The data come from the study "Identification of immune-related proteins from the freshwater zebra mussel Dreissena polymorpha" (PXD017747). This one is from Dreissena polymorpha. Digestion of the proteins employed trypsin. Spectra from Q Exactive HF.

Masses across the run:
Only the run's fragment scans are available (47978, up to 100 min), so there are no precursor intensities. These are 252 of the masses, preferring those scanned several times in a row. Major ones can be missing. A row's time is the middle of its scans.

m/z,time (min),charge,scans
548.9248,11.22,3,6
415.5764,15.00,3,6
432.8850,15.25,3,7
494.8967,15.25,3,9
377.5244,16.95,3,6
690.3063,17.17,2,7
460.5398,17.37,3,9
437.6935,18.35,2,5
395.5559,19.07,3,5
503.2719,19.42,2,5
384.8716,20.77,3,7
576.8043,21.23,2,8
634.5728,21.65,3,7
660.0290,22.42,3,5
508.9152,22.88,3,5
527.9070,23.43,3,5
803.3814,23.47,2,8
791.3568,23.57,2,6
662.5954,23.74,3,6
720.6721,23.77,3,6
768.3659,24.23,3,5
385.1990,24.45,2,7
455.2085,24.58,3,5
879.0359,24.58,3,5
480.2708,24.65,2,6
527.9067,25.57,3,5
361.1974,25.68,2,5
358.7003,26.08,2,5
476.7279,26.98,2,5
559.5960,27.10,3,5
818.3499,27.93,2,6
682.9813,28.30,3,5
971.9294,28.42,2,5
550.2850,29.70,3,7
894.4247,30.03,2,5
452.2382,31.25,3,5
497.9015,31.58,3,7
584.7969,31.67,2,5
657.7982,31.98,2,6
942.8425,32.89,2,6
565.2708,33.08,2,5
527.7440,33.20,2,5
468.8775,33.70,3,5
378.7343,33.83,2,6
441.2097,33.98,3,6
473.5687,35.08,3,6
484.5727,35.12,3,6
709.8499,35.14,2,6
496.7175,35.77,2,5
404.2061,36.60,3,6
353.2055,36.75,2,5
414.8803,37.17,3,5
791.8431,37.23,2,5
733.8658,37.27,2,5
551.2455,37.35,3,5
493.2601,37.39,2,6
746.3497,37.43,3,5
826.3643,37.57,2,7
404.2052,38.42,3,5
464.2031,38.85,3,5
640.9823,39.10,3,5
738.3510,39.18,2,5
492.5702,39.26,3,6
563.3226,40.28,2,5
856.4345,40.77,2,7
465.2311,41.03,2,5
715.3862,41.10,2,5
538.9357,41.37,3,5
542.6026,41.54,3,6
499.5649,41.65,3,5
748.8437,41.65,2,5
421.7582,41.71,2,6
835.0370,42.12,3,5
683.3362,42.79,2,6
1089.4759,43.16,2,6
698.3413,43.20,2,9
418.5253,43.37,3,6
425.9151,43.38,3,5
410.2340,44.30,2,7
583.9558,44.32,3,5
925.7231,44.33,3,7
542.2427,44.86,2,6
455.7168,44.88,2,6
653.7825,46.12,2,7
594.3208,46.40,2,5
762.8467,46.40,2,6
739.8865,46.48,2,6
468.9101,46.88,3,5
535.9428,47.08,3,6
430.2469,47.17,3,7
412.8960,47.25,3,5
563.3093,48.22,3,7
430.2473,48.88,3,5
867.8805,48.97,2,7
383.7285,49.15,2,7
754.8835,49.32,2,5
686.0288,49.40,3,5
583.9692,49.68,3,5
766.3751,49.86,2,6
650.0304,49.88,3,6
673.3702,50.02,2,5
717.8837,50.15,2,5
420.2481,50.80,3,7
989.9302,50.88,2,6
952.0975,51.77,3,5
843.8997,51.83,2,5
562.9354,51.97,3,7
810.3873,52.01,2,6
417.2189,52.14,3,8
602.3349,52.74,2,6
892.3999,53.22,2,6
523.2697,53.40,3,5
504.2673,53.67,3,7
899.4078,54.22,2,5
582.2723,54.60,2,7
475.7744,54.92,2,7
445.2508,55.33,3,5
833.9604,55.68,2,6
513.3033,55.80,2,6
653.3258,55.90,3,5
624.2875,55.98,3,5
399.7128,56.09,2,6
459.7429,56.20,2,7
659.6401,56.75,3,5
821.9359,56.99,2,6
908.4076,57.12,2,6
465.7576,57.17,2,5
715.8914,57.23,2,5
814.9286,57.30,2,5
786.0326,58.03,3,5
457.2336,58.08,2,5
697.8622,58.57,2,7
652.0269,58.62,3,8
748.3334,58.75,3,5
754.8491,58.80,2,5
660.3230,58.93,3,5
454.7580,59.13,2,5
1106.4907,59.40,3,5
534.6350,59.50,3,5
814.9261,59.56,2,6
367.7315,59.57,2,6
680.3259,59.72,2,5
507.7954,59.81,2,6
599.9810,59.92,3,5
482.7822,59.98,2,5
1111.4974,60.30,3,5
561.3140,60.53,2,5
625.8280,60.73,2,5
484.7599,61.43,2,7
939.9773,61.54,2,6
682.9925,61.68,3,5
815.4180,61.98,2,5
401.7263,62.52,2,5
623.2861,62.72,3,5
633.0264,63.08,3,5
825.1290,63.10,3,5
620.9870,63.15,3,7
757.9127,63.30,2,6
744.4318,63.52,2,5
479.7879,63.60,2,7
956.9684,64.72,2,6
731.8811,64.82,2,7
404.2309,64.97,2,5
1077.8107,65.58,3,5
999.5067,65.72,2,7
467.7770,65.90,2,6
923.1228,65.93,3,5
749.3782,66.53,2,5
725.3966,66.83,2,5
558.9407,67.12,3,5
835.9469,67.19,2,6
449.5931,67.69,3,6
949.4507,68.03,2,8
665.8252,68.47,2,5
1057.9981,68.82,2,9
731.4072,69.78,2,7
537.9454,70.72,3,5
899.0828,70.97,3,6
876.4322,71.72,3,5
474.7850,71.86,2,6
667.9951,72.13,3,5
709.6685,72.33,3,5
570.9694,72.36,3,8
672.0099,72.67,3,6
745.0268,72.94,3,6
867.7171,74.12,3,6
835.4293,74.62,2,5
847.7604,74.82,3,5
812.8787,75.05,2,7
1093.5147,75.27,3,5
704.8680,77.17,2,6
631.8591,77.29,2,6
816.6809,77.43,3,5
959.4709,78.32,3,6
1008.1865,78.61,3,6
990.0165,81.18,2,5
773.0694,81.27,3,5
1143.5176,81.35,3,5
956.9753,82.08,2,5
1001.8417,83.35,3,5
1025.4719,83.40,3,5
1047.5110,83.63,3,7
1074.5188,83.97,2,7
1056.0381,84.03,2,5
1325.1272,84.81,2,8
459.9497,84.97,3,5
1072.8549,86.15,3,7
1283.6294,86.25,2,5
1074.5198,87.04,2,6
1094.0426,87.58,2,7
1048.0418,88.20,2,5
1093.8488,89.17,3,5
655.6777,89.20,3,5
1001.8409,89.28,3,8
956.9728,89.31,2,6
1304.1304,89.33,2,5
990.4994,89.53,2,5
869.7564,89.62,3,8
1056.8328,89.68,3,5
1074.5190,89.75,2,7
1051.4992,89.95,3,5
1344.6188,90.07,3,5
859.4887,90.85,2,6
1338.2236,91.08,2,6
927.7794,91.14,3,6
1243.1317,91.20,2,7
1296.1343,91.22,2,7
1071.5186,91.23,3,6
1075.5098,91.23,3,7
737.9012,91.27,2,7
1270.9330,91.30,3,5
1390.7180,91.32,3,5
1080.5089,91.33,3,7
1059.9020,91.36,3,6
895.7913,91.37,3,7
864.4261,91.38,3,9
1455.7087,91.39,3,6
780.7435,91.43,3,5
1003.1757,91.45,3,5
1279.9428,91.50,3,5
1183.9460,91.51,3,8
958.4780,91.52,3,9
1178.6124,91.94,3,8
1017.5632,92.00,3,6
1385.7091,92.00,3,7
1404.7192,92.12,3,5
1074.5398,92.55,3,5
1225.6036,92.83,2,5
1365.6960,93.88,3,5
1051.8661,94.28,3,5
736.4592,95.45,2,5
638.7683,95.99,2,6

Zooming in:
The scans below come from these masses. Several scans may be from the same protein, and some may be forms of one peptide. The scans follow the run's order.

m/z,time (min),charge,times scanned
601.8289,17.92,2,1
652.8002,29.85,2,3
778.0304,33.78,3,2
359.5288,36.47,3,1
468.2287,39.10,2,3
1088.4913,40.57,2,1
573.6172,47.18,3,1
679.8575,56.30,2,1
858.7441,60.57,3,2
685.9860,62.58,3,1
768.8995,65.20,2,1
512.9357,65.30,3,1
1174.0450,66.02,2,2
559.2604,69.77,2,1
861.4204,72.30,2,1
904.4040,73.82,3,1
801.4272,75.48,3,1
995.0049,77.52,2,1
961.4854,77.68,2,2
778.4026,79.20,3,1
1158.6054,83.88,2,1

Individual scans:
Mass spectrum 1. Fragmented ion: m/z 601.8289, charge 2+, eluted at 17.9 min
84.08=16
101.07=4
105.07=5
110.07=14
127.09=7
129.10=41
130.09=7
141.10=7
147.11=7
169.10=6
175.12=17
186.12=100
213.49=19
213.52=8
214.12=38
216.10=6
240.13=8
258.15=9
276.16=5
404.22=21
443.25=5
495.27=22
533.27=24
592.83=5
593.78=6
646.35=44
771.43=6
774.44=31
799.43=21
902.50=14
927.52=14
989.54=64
Assigned peaks: {"84.08": "K-NH3 immonium", "101.07": "Q immonium", "175.12": "y1+", "186.12": "a2+", "214.12": "b2+", "216.10": "internal SQ", "404.22": "y3+", "443.25": "y7-NH3++", "495.27": "y8++", "533.27": "y4+", "646.35": "y5+", "774.44": "y6+", "799.43": "b7+", "902.50": "y7+", "989.54": "y8+"}
Putative IDs: {"NVSQKLETQR": "firm"}

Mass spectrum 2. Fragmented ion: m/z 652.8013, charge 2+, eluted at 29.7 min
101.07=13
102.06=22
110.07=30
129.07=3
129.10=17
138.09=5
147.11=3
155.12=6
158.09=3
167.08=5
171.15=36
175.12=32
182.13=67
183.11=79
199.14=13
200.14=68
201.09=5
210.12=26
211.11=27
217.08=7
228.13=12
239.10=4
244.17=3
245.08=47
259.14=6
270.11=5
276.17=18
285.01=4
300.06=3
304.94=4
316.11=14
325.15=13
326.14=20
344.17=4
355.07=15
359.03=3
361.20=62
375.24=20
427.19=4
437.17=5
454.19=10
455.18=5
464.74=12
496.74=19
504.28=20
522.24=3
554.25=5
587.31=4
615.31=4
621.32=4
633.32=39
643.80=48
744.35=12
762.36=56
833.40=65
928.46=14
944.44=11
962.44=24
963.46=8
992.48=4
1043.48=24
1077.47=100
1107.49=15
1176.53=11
Assigned peaks: {"101.07": "a1+", "102.06": "E immonium", "158.09": "y1-NH3+", "175.12": "y1+", "200.14": "a2+", "201.09": "internal EA", "210.12": "b2-H2O+", "211.11": "b2-NH3+", "217.08": "internal DE-CO", "228.13": "b2+", "245.08": "internal DE", "259.14": "y2-NH3+", "276.17": "y2+", "316.11": "internal DEA", "325.15": "b3-H2O+", "326.14": "b3-NH3+", "375.24": "y3+", "454.19": "b4-H2O+", "455.18": "b4-NH3+", "504.28": "y4+", "615.31": "y5-H2O+", "633.32": "y5+", "643.80": "prec-H2O++", "744.35": "y6-H2O+", "762.36": "y6+", "833.40": "y7+", "944.44": "y8-H2O+", "962.44": "y8+", "1077.47": "y9+", "1176.53": "y10+"}
Putative IDs: {"QVDEAEEEVTR": "firm"}

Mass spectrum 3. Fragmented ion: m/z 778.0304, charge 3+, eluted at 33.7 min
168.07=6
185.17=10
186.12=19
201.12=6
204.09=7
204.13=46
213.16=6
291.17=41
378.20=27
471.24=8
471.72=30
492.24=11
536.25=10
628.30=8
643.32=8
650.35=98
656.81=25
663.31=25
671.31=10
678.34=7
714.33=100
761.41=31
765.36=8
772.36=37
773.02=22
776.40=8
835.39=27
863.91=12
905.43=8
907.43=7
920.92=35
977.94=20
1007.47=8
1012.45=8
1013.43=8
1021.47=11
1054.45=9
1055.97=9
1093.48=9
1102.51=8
Assigned peaks: {"186.12": "y2-H2O+", "204.13": "y2+", "291.17": "y3+", "378.20": "y4+", "471.24": "b4+", "471.72": "b8++", "492.24": "y5+", "536.25": "b9++", "643.32": "a6+", "656.81": "b11++", "663.31": "y7+", "671.31": "b6+", "714.33": "b12++", "772.36": "prec-NH3+++", "776.40": "y8+", "835.39": "b14++", "863.91": "b15++", "905.43": "y9+", "920.92": "b16++", "977.94": "b17++", "1012.45": "b18-H2O++", "1021.47": "b18++", "1054.45": "b9-NH3+", "1055.97": "b19-H2O++", "1093.48": "b20++"}
Putative IDs: {"RNAEAERDELQDEIGNNSSGK": "firm"}

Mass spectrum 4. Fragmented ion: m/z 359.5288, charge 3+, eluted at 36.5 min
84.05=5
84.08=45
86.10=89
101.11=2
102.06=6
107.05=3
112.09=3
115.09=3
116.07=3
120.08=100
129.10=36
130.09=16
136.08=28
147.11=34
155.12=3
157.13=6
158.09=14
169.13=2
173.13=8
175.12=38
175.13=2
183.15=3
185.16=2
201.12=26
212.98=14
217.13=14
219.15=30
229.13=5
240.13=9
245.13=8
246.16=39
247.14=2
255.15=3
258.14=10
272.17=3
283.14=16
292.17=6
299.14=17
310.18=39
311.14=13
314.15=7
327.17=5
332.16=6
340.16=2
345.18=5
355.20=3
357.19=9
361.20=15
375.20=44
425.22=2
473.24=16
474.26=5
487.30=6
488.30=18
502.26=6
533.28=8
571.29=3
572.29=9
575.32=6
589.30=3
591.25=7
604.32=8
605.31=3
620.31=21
Assigned peaks: {"84.05": "E-H2O immonium", "84.08": "K-NH3 immonium", "86.10": "L/I immonium", "101.11": "a1+", "102.06": "E immonium", "112.09": "R-NH3 immonium", "120.08": "F immonium", "158.09": "y1-NH3+", "173.13": "internal SI-CO", "175.12": "y1+", "201.12": "internal SI", "217.13": "internal PF-CO", "240.13": "b2-H2O+", "245.13": "internal PF", "246.16": "y2+", "258.14": "b2+", "314.15": "internal PFS-H2O", "332.16": "internal PFS", "355.20": "b3+", "357.19": "y3-H2O+", "375.20": "y3+", "502.26": "b4+", "571.29": "b5-H2O+", "575.32": "y5+", "589.30": "b5+"}
Putative IDs: {"KEPFSIEAR": "firm"}

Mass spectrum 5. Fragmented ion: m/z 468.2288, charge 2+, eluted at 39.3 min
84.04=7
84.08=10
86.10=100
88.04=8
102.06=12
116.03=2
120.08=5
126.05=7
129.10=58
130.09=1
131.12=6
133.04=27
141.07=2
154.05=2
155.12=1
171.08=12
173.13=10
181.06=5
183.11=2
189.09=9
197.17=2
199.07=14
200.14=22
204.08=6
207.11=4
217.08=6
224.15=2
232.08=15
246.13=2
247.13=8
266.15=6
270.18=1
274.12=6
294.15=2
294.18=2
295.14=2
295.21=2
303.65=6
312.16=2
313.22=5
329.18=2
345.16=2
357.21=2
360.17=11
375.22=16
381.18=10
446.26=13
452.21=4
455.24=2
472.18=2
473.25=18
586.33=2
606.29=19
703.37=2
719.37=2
Assigned peaks: {"84.04": "E-H2O immonium", "84.08": "K-NH3 immonium", "86.10": "L/I immonium", "88.04": "D immonium", "102.06": "E immonium", "129.10": "y1-H2O+", "130.09": "y1-NH3+", "133.04": "C(cam) immonium", "189.09": "a2+", "199.07": "b2-H2O+", "217.08": "b2+", "295.14": "y5-NH3++", "303.65": "y5++", "312.16": "b3-H2O+", "446.26": "y4+", "472.18": "b4-H2O+", "606.29": "y5+", "719.37": "y6+"}
Putative IDs: {"TDLC[Carbamidomethyl]EAVK": "tentative"}

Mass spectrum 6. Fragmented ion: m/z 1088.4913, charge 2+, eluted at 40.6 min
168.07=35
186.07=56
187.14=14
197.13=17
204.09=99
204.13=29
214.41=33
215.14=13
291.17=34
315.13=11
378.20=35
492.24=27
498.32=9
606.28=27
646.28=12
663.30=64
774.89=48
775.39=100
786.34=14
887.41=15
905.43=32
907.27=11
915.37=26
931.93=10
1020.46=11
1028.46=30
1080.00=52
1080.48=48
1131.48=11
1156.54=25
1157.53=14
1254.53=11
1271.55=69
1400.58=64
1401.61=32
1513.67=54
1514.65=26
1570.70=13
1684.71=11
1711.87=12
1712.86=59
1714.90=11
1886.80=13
Against scan 3, this peptide measures about 156.10 Da lighter. Shared peaks include that scan's y2+, y3+, y4+, y5+, y7+ and y9+. Moved by the same mass: scan 3's b4+ to 315.13 (b3+ here).
Assigned peaks: {"204.13": "y2+", "291.17": "y3+", "315.13": "b3+", "378.20": "y4+", "492.24": "y5+", "606.28": "y6+", "646.28": "y7-NH3+", "663.30": "y7+", "786.34": "b7+", "887.41": "y9-H2O+", "905.43": "y9+", "915.37": "b8+", "1020.46": "y10+", "1028.46": "b9+", "1131.48": "y11-NH3+", "1254.53": "b11-NH3+", "1271.55": "b11+", "1400.58": "b12+", "1513.67": "b13+", "1570.70": "b14+"}
Putative IDs: {"NAEAERDELQDEIGNNSSGK": "firm"}

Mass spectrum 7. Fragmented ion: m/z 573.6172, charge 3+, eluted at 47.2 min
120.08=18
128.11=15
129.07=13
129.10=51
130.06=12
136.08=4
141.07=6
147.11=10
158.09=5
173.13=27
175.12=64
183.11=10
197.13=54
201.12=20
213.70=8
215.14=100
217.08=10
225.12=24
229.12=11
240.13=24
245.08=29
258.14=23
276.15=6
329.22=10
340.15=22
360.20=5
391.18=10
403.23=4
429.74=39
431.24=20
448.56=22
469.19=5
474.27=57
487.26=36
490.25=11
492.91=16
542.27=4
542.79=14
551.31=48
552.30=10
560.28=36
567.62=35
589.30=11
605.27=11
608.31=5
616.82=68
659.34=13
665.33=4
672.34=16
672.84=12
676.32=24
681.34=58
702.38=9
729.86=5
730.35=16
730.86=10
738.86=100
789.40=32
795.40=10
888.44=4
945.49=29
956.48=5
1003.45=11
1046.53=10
Assigned peaks: {"158.09": "y1-NH3+", "175.12": "y1+", "201.12": "internal LD-CO", "215.14": "a2+", "217.08": "internal DE-CO", "225.12": "b2-H2O+", "229.12": "internal LD", "245.08": "internal DE", "340.15": "b3-H2O+", "403.23": "y3+", "429.74": "y7++", "469.19": "b4-H2O+", "474.27": "y4+", "487.26": "y8++", "492.91": "y12+++", "542.79": "y9-NH3++", "551.31": "y9++", "567.62": "prec-H2O+++", "589.30": "y5+", "608.31": "y10-NH3++", "616.82": "y10++", "672.34": "y11-H2O++", "672.84": "y11-NH3++", "681.34": "y11++", "702.38": "y6+", "729.86": "y12-H2O++", "730.35": "y12-NH3++", "738.86": "y12++", "795.40": "y13++", "956.48": "y8-NH3+"}
Putative IDs: {"ELDEMKDRLDAVER": "firm"}

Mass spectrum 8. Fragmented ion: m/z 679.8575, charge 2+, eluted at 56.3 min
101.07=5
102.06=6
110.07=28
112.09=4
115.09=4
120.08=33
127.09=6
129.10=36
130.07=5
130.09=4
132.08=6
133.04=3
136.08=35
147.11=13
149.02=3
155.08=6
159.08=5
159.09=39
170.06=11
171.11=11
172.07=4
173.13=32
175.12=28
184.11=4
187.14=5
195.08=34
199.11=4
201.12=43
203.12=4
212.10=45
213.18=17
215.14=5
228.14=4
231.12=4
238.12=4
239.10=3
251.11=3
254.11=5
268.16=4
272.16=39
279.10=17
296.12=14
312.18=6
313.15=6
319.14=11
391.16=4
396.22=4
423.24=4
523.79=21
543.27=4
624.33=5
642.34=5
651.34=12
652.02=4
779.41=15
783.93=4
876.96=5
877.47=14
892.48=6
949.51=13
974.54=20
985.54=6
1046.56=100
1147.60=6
Assigned peaks: {"101.07": "Q immonium", "102.06": "E immonium", "112.09": "R-NH3 immonium", "120.08": "F immonium", "175.12": "y1+", "184.11": "a2+", "195.08": "b2-NH3+", "212.10": "b2+", "268.16": "internal PGL", "296.12": "b3-NH3+", "313.15": "b3+", "396.22": "internal PGLQ", "423.24": "y3+", "523.79": "y9++", "624.33": "internal PGLQVE", "651.34": "y5+", "779.41": "y6+", "892.48": "y7+", "949.51": "y8+", "1046.56": "y9+", "1147.60": "y10+"}
Putative IDs: {"NPTPGLQVETFR": "firm"}

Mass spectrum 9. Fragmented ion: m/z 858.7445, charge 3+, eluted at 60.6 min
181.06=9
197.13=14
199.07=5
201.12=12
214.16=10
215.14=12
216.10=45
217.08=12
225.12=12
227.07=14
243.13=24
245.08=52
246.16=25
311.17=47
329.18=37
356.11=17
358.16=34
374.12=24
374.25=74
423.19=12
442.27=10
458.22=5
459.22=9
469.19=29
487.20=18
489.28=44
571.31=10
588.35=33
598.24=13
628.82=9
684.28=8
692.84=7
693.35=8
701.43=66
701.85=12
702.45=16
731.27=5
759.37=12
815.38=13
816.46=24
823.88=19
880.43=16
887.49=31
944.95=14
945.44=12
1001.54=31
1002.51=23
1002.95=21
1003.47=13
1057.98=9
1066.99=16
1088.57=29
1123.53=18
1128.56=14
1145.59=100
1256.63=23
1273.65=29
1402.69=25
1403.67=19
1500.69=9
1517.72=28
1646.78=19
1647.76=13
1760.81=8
Assigned peaks: {"201.12": "b2+", "215.14": "internal LE-CO", "216.10": "internal SQ", "217.08": "internal ED-CO", "225.12": "internal LE-H2O", "227.07": "internal ED-H2O", "243.13": "internal LE", "245.08": "internal ED", "246.16": "y2+", "311.17": "b3-H2O+", "329.18": "b3+", "356.11": "internal EDE-H2O", "358.16": "internal LED", "374.12": "internal EDE", "374.25": "y3+", "442.27": "b4+", "458.22": "internal SQLE", "487.20": "internal LEDE", "489.28": "y4+", "571.31": "b5+", "588.35": "y5+", "628.82": "y12-NH3++", "692.84": "y13-H2O++", "693.35": "y13-H2O++ 13C", "701.43": "y6+", "701.85": "y13++", "759.37": "y14++", "815.38": "b7+", "816.46": "y7+", "823.88": "y15++", "880.43": "y16++", "887.49": "y8+", "944.95": "y17++", "1001.54": "y9+", "1057.98": "y19-H2O++", "1066.99": "y19++", "1088.57": "y10+", "1123.53": "y20++", "1128.56": "y11-NH3+", "1145.59": "y11+", "1256.63": "y12-NH3+", "1273.65": "y12+", "1402.69": "y13+", "1500.69": "y14-NH3+", "1517.72": "y14+"}
Putative IDs: {"ISQLEDELEDEQGSNADLVDKAR": "firm"}

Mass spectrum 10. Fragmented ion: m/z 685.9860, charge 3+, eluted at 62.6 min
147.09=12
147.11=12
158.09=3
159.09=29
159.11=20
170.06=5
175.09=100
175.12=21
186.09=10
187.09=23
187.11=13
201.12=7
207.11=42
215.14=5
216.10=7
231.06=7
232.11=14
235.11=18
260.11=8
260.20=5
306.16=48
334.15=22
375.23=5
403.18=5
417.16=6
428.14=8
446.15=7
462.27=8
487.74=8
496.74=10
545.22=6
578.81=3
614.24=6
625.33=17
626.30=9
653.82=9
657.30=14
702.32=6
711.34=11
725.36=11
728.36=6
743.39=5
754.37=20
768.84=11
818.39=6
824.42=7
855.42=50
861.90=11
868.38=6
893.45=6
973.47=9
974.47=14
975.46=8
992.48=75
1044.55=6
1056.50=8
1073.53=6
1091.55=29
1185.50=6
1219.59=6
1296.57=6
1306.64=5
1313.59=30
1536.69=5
Assigned peaks: {"158.09": "y1-NH3+", "159.09": "W immonium", "159.11": "internal SV-CO", "175.12": "y1+", "187.11": "internal SV", "201.12": "internal SL", "216.10": "internal SQ", "231.06": "internal DD", "306.16": "a2+", "334.15": "b2+", "375.23": "y3+", "403.18": "b3-H2O+", "417.16": "internal SVDD", "446.15": "internal DDSQ", "462.27": "y4+", "487.74": "y8-H2O++", "496.74": "y8++", "625.33": "y5+", "653.82": "y11++", "702.32": "y12-H2O++", "711.34": "y12++", "754.37": "y6+", "768.84": "y13++", "818.39": "y14++", "855.42": "y7+", "861.90": "y15++", "974.47": "y8-H2O+", "975.46": "y8-NH3+", "992.48": "y8+", "1073.53": "y9-H2O+", "1091.55": "y9+", "1219.59": "y10+", "1306.64": "y11+", "1536.69": "y13+"}
Putative IDs: {"FWSVDDSQVHTEYSSLR": "firm"}

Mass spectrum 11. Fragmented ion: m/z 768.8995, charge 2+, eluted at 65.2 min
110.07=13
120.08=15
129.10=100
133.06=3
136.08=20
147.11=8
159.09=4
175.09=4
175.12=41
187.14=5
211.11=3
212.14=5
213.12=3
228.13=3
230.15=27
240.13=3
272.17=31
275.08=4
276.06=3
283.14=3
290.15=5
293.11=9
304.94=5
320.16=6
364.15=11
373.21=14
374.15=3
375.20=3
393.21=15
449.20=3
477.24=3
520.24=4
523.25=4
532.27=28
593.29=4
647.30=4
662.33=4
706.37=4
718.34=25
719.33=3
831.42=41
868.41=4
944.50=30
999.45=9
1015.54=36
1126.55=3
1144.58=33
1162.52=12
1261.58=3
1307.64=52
Assigned peaks: {"136.08": "Y immonium", "175.12": "y1+", "212.14": "b2-H2O+", "213.12": "b2-NH3+", "230.15": "b2+", "290.15": "y2+", "293.11": "internal YE", "364.15": "internal YEA", "375.20": "b3-H2O+", "393.21": "b3+", "477.24": "internal YEAI", "532.27": "y4+", "593.29": "b5+", "647.30": "y5+", "706.37": "b6+", "718.34": "y6+", "831.42": "y7+", "944.50": "y8+", "1015.54": "y9+", "1144.58": "y10+", "1307.64": "y11+"}
Putative IDs: {"TKYEAIIADLEDR": "firm"}

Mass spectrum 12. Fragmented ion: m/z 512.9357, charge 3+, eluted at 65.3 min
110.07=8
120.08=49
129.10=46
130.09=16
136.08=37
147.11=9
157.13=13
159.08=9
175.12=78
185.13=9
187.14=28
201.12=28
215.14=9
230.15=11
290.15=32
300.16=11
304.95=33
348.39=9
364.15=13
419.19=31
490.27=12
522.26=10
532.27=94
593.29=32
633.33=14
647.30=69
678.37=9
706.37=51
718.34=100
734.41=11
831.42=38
Same neutral mass as scan 11, in a different charge state and at about the same time. Shared peaks include scan 11's b5+, b6+, y1+, y2+, y4+, y5+, y6+ and y7+.
Assigned peaks: {"136.08": "Y immonium", "157.13": "internal AI-CO", "175.12": "y1+", "185.13": "internal AI", "230.15": "b2+", "290.15": "y2+", "300.16": "internal IAD", "364.15": "internal YEA", "419.19": "y3+", "522.26": "b4+", "532.27": "y4+", "593.29": "b5+", "647.30": "y5+", "706.37": "b6+", "718.34": "y6+", "831.42": "y7+"}
Putative IDs: {"TKYEAIIADLEDR": "firm"}

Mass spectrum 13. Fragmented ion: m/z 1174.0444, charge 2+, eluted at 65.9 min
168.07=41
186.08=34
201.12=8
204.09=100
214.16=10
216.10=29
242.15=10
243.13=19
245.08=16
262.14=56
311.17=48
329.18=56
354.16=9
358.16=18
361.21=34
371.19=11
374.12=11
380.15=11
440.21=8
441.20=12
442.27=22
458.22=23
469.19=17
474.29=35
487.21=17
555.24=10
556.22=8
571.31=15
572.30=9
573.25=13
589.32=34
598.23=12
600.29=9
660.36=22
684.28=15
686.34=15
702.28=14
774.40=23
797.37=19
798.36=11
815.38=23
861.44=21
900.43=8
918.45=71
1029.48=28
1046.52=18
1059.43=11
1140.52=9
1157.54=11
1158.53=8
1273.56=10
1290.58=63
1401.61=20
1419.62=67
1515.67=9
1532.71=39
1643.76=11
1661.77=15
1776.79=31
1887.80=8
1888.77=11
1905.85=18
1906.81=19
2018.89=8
Against scan 9, this peptide measures about 227.14 Da lighter. Recurring here: that scan's b2+, b3+, b4+, b5+ and b7+. Shifted by that mass: that scan's y4+ to 262.14 (y2+ here), y5+ to 361.21 (y3+ here), y6+ to 474.29 (y4+ here), y7+ to 589.32 (y5+ here), y8+ to 660.36 (y6+ here).
Assigned peaks: {"201.12": "b2+", "214.16": "internal QL-CO", "216.10": "internal SQ", "242.15": "internal QL", "243.13": "internal LE", "245.08": "internal ED", "262.14": "y2+", "311.17": "b3-H2O+", "329.18": "b3+", "358.16": "internal LED", "361.21": "y3+", "371.19": "internal QLE", "374.12": "internal EDE", "442.27": "b4+", "458.22": "internal SQLE", "474.29": "y4+", "487.21": "internal LEDE", "571.31": "b5+", "572.30": "y5-NH3+", "589.32": "y5+", "660.36": "y6+", "686.34": "b6+", "774.40": "y7+", "797.37": "b7-H2O+", "798.36": "b7-NH3+", "815.38": "b7+", "861.44": "y8+", "918.45": "y9+", "1029.48": "y10-NH3+", "1046.52": "y10+", "1157.54": "y11-H2O+", "1158.53": "y11-NH3+", "1273.56": "y12-NH3+", "1290.58": "y12+", "1401.61": "y13-H2O+", "1419.62": "y13+", "1515.67": "y14-NH3+", "1532.71": "y14+", "1776.79": "y16+", "1887.80": "y17-H2O+", "2018.89": "y18+"}
Putative IDs: {"ISQLEDELEDEQGSNADLVDK": "firm"}

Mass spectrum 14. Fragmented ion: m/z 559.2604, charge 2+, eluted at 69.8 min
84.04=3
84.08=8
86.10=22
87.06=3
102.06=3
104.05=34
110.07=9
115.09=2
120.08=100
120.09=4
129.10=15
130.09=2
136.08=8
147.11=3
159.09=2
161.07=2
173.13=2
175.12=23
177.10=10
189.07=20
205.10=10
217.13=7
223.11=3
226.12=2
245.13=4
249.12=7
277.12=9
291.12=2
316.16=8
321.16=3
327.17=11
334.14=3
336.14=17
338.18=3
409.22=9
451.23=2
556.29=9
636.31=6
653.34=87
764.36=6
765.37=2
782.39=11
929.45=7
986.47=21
Assigned peaks: {"84.04": "E-H2O immonium", "102.06": "E immonium", "104.05": "M immonium", "120.08": "F immonium", "136.08": "Y immonium", "161.07": "a2+", "175.12": "y1+", "177.10": "internal GF-CO", "189.07": "b2+", "205.10": "internal GF", "217.13": "internal PF-CO", "245.13": "internal PF", "249.12": "internal FE-CO", "277.12": "internal FE", "316.16": "internal PFA", "321.16": "y2-NH3+", "327.17": "y5++", "334.14": "internal GFE", "336.14": "b3+", "338.18": "y2+", "409.22": "y3+", "556.29": "y4+", "636.31": "y5-NH3+", "653.34": "y5+", "764.36": "y6-H2O+", "782.39": "y6+", "929.45": "y7+", "986.47": "y8+"}
Putative IDs: {"MGFEPFAYR": "firm"}

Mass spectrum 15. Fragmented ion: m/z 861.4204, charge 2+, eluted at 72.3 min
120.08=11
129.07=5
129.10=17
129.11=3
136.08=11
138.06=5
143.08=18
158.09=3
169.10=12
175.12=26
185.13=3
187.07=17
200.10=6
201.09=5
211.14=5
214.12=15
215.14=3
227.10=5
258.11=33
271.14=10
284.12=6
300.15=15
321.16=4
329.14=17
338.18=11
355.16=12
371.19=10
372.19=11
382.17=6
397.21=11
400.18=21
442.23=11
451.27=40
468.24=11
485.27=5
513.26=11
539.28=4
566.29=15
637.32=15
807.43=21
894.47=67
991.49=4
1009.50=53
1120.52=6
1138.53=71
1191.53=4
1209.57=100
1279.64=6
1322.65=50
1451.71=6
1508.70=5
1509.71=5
Assigned peaks: {"129.07": "internal AG", "129.11": "R immonium", "136.08": "Y immonium", "143.08": "b2+", "158.09": "y1-NH3+", "175.12": "y1+", "185.13": "internal LA", "187.07": "internal GE", "200.10": "internal AAG", "201.09": "internal AE", "214.12": "b3+", "258.11": "internal AGE", "271.14": "b4+", "300.15": "internal GEL", "321.16": "y2-NH3+", "329.14": "internal AAGE", "338.18": "y2+", "371.19": "internal AGEL", "372.19": "a5+", "382.17": "b5-H2O+", "400.18": "b5+", "451.27": "y3+", "485.27": "a6+", "513.26": "b6+", "566.29": "y4+", "637.32": "y5+", "807.43": "y7+", "894.47": "y8+", "991.49": "y9-H2O+", "1009.50": "y9+", "1120.52": "y10-H2O+", "1138.53": "y10+", "1209.57": "y11+", "1322.65": "y12+", "1451.71": "y13+", "1508.70": "y14+", "1509.71": "y14+ 13C"}
Putative IDs: {"AAAGELAEDSGLADLYR": "firm"}

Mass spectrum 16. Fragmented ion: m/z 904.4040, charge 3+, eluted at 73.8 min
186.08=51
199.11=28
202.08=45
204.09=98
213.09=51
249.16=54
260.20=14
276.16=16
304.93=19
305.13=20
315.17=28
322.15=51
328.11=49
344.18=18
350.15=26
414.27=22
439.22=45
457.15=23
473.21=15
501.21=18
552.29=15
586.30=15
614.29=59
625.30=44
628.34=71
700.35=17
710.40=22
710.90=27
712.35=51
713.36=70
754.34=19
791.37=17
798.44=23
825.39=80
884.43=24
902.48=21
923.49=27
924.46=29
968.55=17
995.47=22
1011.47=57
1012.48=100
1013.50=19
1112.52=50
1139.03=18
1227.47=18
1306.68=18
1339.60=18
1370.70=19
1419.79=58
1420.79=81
Assigned peaks: {"276.16": "y2+", "328.11": "internal PDD", "439.22": "y3+", "457.15": "internal PDDE", "473.21": "a4+", "501.21": "b4+", "586.30": "a5+", "614.29": "b5+", "625.30": "y4+", "713.36": "b6+", "754.34": "y5+", "825.39": "y6+", "884.43": "b8+", "924.46": "y7+", "995.47": "b9-NH3+", "1011.47": "y8+", "1012.48": "b9+", "1112.52": "y9+", "1339.60": "b12+"}
Putative IDs: {"FTDHIVGNQPDDEMTSVAEWYEK": "firm"}

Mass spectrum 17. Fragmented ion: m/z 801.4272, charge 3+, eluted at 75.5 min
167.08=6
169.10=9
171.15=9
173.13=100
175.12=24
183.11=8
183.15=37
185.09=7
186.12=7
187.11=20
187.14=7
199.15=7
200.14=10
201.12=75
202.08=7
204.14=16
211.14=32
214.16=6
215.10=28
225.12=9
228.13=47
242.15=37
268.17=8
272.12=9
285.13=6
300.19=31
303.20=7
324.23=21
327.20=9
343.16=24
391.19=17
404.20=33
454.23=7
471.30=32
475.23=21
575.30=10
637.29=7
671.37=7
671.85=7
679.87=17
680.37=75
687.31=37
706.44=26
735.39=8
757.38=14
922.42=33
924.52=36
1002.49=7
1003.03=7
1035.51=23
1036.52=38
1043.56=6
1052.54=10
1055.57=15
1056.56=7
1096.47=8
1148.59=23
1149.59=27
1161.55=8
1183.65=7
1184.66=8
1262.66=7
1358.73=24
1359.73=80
Assigned peaks: {"173.13": "a2+", "183.11": "b2-H2O+", "186.12": "y2-H2O+", "187.11": "y2-NH3+", "201.12": "b2+", "204.14": "y2+", "228.13": "internal AVG", "268.17": "internal PAV", "300.19": "b3+", "303.20": "y3+", "454.23": "internal PINE", "471.30": "y5+", "924.52": "y9+", "1002.49": "y18++", "1055.57": "y10+", "1149.59": "y21-NH3++", "1183.65": "y11+", "1184.66": "y11+ 13C"}
Putative IDs: {"SIVVSNFEETIKMPINEPAVGK": "good"}

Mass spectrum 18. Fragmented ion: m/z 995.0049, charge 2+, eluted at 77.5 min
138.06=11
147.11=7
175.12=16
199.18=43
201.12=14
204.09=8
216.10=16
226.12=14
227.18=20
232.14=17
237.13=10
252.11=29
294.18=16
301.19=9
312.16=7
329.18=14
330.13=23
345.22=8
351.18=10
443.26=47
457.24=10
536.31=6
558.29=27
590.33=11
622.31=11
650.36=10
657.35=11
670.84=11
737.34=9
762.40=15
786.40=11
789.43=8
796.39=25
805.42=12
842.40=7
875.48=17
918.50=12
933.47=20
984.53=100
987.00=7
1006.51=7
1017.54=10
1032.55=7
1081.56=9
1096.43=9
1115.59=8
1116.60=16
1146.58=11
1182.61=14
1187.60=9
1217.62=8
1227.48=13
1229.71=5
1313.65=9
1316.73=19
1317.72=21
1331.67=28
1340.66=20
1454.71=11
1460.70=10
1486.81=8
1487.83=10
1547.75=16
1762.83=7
Assigned peaks: {"147.11": "y1+", "199.18": "a2+", "216.10": "internal SGA", "227.18": "b2+", "294.18": "y2+", "329.18": "internal ISGA", "457.24": "y3+", "558.29": "y4+", "657.35": "y5+", "786.40": "y6+", "933.47": "y7+", "1032.55": "y8+", "1146.58": "y9+", "1217.62": "y10+", "1313.65": "y12-H2O+", "1331.67": "y12+", "1460.70": "y13+", "1547.75": "y14+", "1762.83": "y17+"}
Putative IDs: {"IISGASEGGANVFEVTYFK": "firm"}

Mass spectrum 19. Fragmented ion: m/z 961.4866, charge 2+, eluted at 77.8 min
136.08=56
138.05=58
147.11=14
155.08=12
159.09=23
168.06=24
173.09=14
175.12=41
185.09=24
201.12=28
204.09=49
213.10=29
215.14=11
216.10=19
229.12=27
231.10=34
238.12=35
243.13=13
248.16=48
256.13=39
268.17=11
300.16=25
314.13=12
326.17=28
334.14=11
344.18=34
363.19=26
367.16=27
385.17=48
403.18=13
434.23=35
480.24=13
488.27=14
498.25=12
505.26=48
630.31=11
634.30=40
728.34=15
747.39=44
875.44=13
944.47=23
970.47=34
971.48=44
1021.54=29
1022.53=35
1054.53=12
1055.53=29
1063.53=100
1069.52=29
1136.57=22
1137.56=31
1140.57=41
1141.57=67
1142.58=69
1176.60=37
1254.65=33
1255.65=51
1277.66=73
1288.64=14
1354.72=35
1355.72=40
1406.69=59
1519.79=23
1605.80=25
Assigned peaks: {"147.11": "y1+", "155.08": "b2-H2O+", "173.09": "b2+", "248.16": "y2+", "256.13": "b3-H2O+", "326.17": "internal TEL-H2O", "344.18": "internal TEL", "363.19": "y3+", "385.17": "b4-H2O+", "403.18": "b4+", "434.23": "y4+", "498.25": "b5-H2O+", "505.26": "y5+", "634.30": "y6+", "728.34": "b7-H2O+", "747.39": "y7+", "875.44": "y8+", "944.47": "y9-H2O+", "1063.53": "y10+", "1176.60": "y11+", "1277.66": "y12+", "1288.64": "b12+", "1406.69": "y13+", "1519.79": "y14+"}
Putative IDs: {"ATTELETLTSQLEAADTK": "firm"}

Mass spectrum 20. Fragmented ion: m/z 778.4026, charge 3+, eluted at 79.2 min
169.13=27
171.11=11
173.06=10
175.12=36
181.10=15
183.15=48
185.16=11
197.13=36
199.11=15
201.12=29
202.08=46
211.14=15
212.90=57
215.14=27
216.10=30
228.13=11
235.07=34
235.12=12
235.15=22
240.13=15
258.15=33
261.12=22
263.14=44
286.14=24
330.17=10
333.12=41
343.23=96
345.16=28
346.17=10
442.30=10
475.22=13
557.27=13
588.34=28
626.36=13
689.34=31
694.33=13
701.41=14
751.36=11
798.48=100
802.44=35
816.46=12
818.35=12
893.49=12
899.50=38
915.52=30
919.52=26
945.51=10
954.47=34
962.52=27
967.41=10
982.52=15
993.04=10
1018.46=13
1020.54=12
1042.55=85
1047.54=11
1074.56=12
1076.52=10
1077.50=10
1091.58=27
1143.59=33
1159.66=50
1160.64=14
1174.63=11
Assigned peaks: {"175.12": "y1+", "197.13": "b2-H2O+", "215.14": "b2+", "816.46": "y7+", "945.51": "y8+", "1042.55": "y9+", "1076.52": "b10+", "1143.59": "y10+"}
Putative IDs: {"LTVEAMNIM[Oxidation]GITPEEQSALLR via the M+1 peak": "tentative", "LTVEAM[Oxidation]NIMGITPEEQSALLR via the M+1 peak": "speculative"}
Too few site-determining ions to place the modification firmly.

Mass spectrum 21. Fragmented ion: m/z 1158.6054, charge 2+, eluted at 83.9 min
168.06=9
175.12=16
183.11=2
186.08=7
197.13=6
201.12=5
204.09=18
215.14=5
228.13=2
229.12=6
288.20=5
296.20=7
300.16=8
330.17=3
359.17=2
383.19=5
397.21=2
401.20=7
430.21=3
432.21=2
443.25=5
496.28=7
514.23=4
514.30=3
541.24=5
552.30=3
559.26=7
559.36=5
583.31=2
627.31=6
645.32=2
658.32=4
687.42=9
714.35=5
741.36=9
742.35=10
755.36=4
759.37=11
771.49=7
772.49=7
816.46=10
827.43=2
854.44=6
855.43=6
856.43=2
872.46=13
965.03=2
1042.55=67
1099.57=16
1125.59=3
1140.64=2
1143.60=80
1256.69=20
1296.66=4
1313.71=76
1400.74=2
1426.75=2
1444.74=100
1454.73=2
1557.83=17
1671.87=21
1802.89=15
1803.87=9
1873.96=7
Assigned peaks: {"175.12": "y1+", "183.11": "internal TV-H2O", "197.13": "b2-H2O+", "201.12": "internal TV", "215.14": "b2+", "228.13": "internal NI", "229.12": "internal VE", "288.20": "y2+", "296.20": "b3-H2O+", "300.16": "internal VEA", "330.17": "internal TVE", "359.17": "internal MNI", "401.20": "internal TVEA", "430.21": "internal AMNI", "443.25": "b4+", "496.28": "b5-H2O+", "559.36": "y5+", "627.31": "b6-H2O+", "645.32": "b6+", "687.42": "y6+", "741.36": "b7-H2O+", "742.35": "b7-NH3+", "759.37": "b7+", "816.46": "y7+", "827.43": "y15-H2O++", "854.44": "b8-H2O+", "855.43": "b8-NH3+", "872.46": "b8+", "1042.55": "y9+", "1125.59": "y10-H2O+", "1143.60": "y10+", "1256.69": "y11+", "1313.71": "y12+", "1426.75": "y13-H2O+", "1444.74": "y13+", "1557.83": "y14+", "1671.87": "y15+", "1802.89": "y16+", "1873.96": "y17+"}
Putative IDs: {"LTVEAMNIMGITPEEQSALLR": "firm"}

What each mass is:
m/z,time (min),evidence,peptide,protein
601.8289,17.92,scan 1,NVSQKLETQR,Myosin motor domain-containing protein (A0A9D4RDQ0)
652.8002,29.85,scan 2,QVDEAEEEVTR,Myosin motor domain-containing protein (A0A9D4RDQ0)
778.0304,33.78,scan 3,RNAEAERDELQDEIGNNSSGK,Myosin motor domain-containing protein (A0A9D4RDQ0)
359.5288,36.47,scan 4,KEPFSIEAR,Uncharacterized protein (A0A9D4KHY8)
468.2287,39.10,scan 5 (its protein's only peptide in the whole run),TDLC[Carbamidomethyl]EAVK (uncertain),"Kelch repeat-containing protein (A0A9D4L5F9), if the peptide is right (rests on one peptide)"
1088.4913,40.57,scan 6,NAEAERDELQDEIGNNSSGK,Myosin motor domain-containing protein (A0A9D4RDQ0)
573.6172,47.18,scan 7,ELDEMKDRLDAVER,Myosin motor domain-containing protein (A0A9D4RDQ0)
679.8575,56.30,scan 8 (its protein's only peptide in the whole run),NPTPGLQVETFR,Laminin subunit gamma-1 (A0A9D4J6N7) (rests on one peptide)
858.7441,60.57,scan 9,ISQLEDELEDEQGSNADLVDKAR,Myosin motor domain-containing protein (A0A9D4RDQ0)
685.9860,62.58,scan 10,FWSVDDSQVHTEYSSLR,4-hydroxyphenylpyruvate dioxygenase (A0A9D4LGE7)
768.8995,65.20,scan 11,TKYEAIIADLEDR,Myosin motor domain-containing protein (A0A9D4RDQ0)
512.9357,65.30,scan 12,TKYEAIIADLEDR,Myosin motor domain-containing protein (A0A9D4RDQ0)
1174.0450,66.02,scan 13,ISQLEDELEDEQGSNADLVDK,Myosin motor domain-containing protein (A0A9D4RDQ0)
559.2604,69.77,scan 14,MGFEPFAYR,4-hydroxyphenylpyruvate dioxygenase (A0A9D4LGE7)
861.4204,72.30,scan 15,AAAGELAEDSGLADLYR,EF-hand domain-containing protein (A0A9D4GTP7)
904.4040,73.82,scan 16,FTDHIVGNQPDDEMTSVAEWYEK,4-hydroxyphenylpyruvate dioxygenase (A0A9D4LGE7)
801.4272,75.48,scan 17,SIVVSNFEETIKMPINEPAVGK,4-hydroxyphenylpyruvate dioxygenase (A0A9D4LGE7)
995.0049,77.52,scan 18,IISGASEGGANVFEVTYFK,"Aspartate--tRNA ligase, cytoplasmic (A0A9D3YEV3)"
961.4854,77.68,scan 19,ATTELETLTSQLEAADTK,Myosin motor domain-containing protein (A0A9D4RDQ0)
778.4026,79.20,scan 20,LTVEAMNIM[Oxidation]GITPEEQSALLR via the M+1 peak (site uncertain),Myosin motor domain-containing protein (A0A9D4RDQ0)
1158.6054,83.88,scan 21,LTVEAMNIMGITPEEQSALLR,Myosin motor domain-containing protein (A0A9D4RDQ0)

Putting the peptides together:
- Scans 1, 2, 3, 6, 7, 9, 11, 12, 13, 19, 20 and 21: 10 peptides of Myosin motor domain-containing protein (DPMN_026642, A0A9D4RDQ0). These scans cover residues 229-249, 923-935, 1178-1195, 1384-1397, 1597-1617, 1631-1653, 1671-1680 and 1778-1788 of its 1856 residues.
- Scans 10, 14, 16 and 17: 4 peptides of 4-hydroxyphenylpyruvate dioxygenase (DPMN_100231, A0A9D4LGE7). These scans cover residues 40-48, 182-204 and 211-249 of its 383 residues.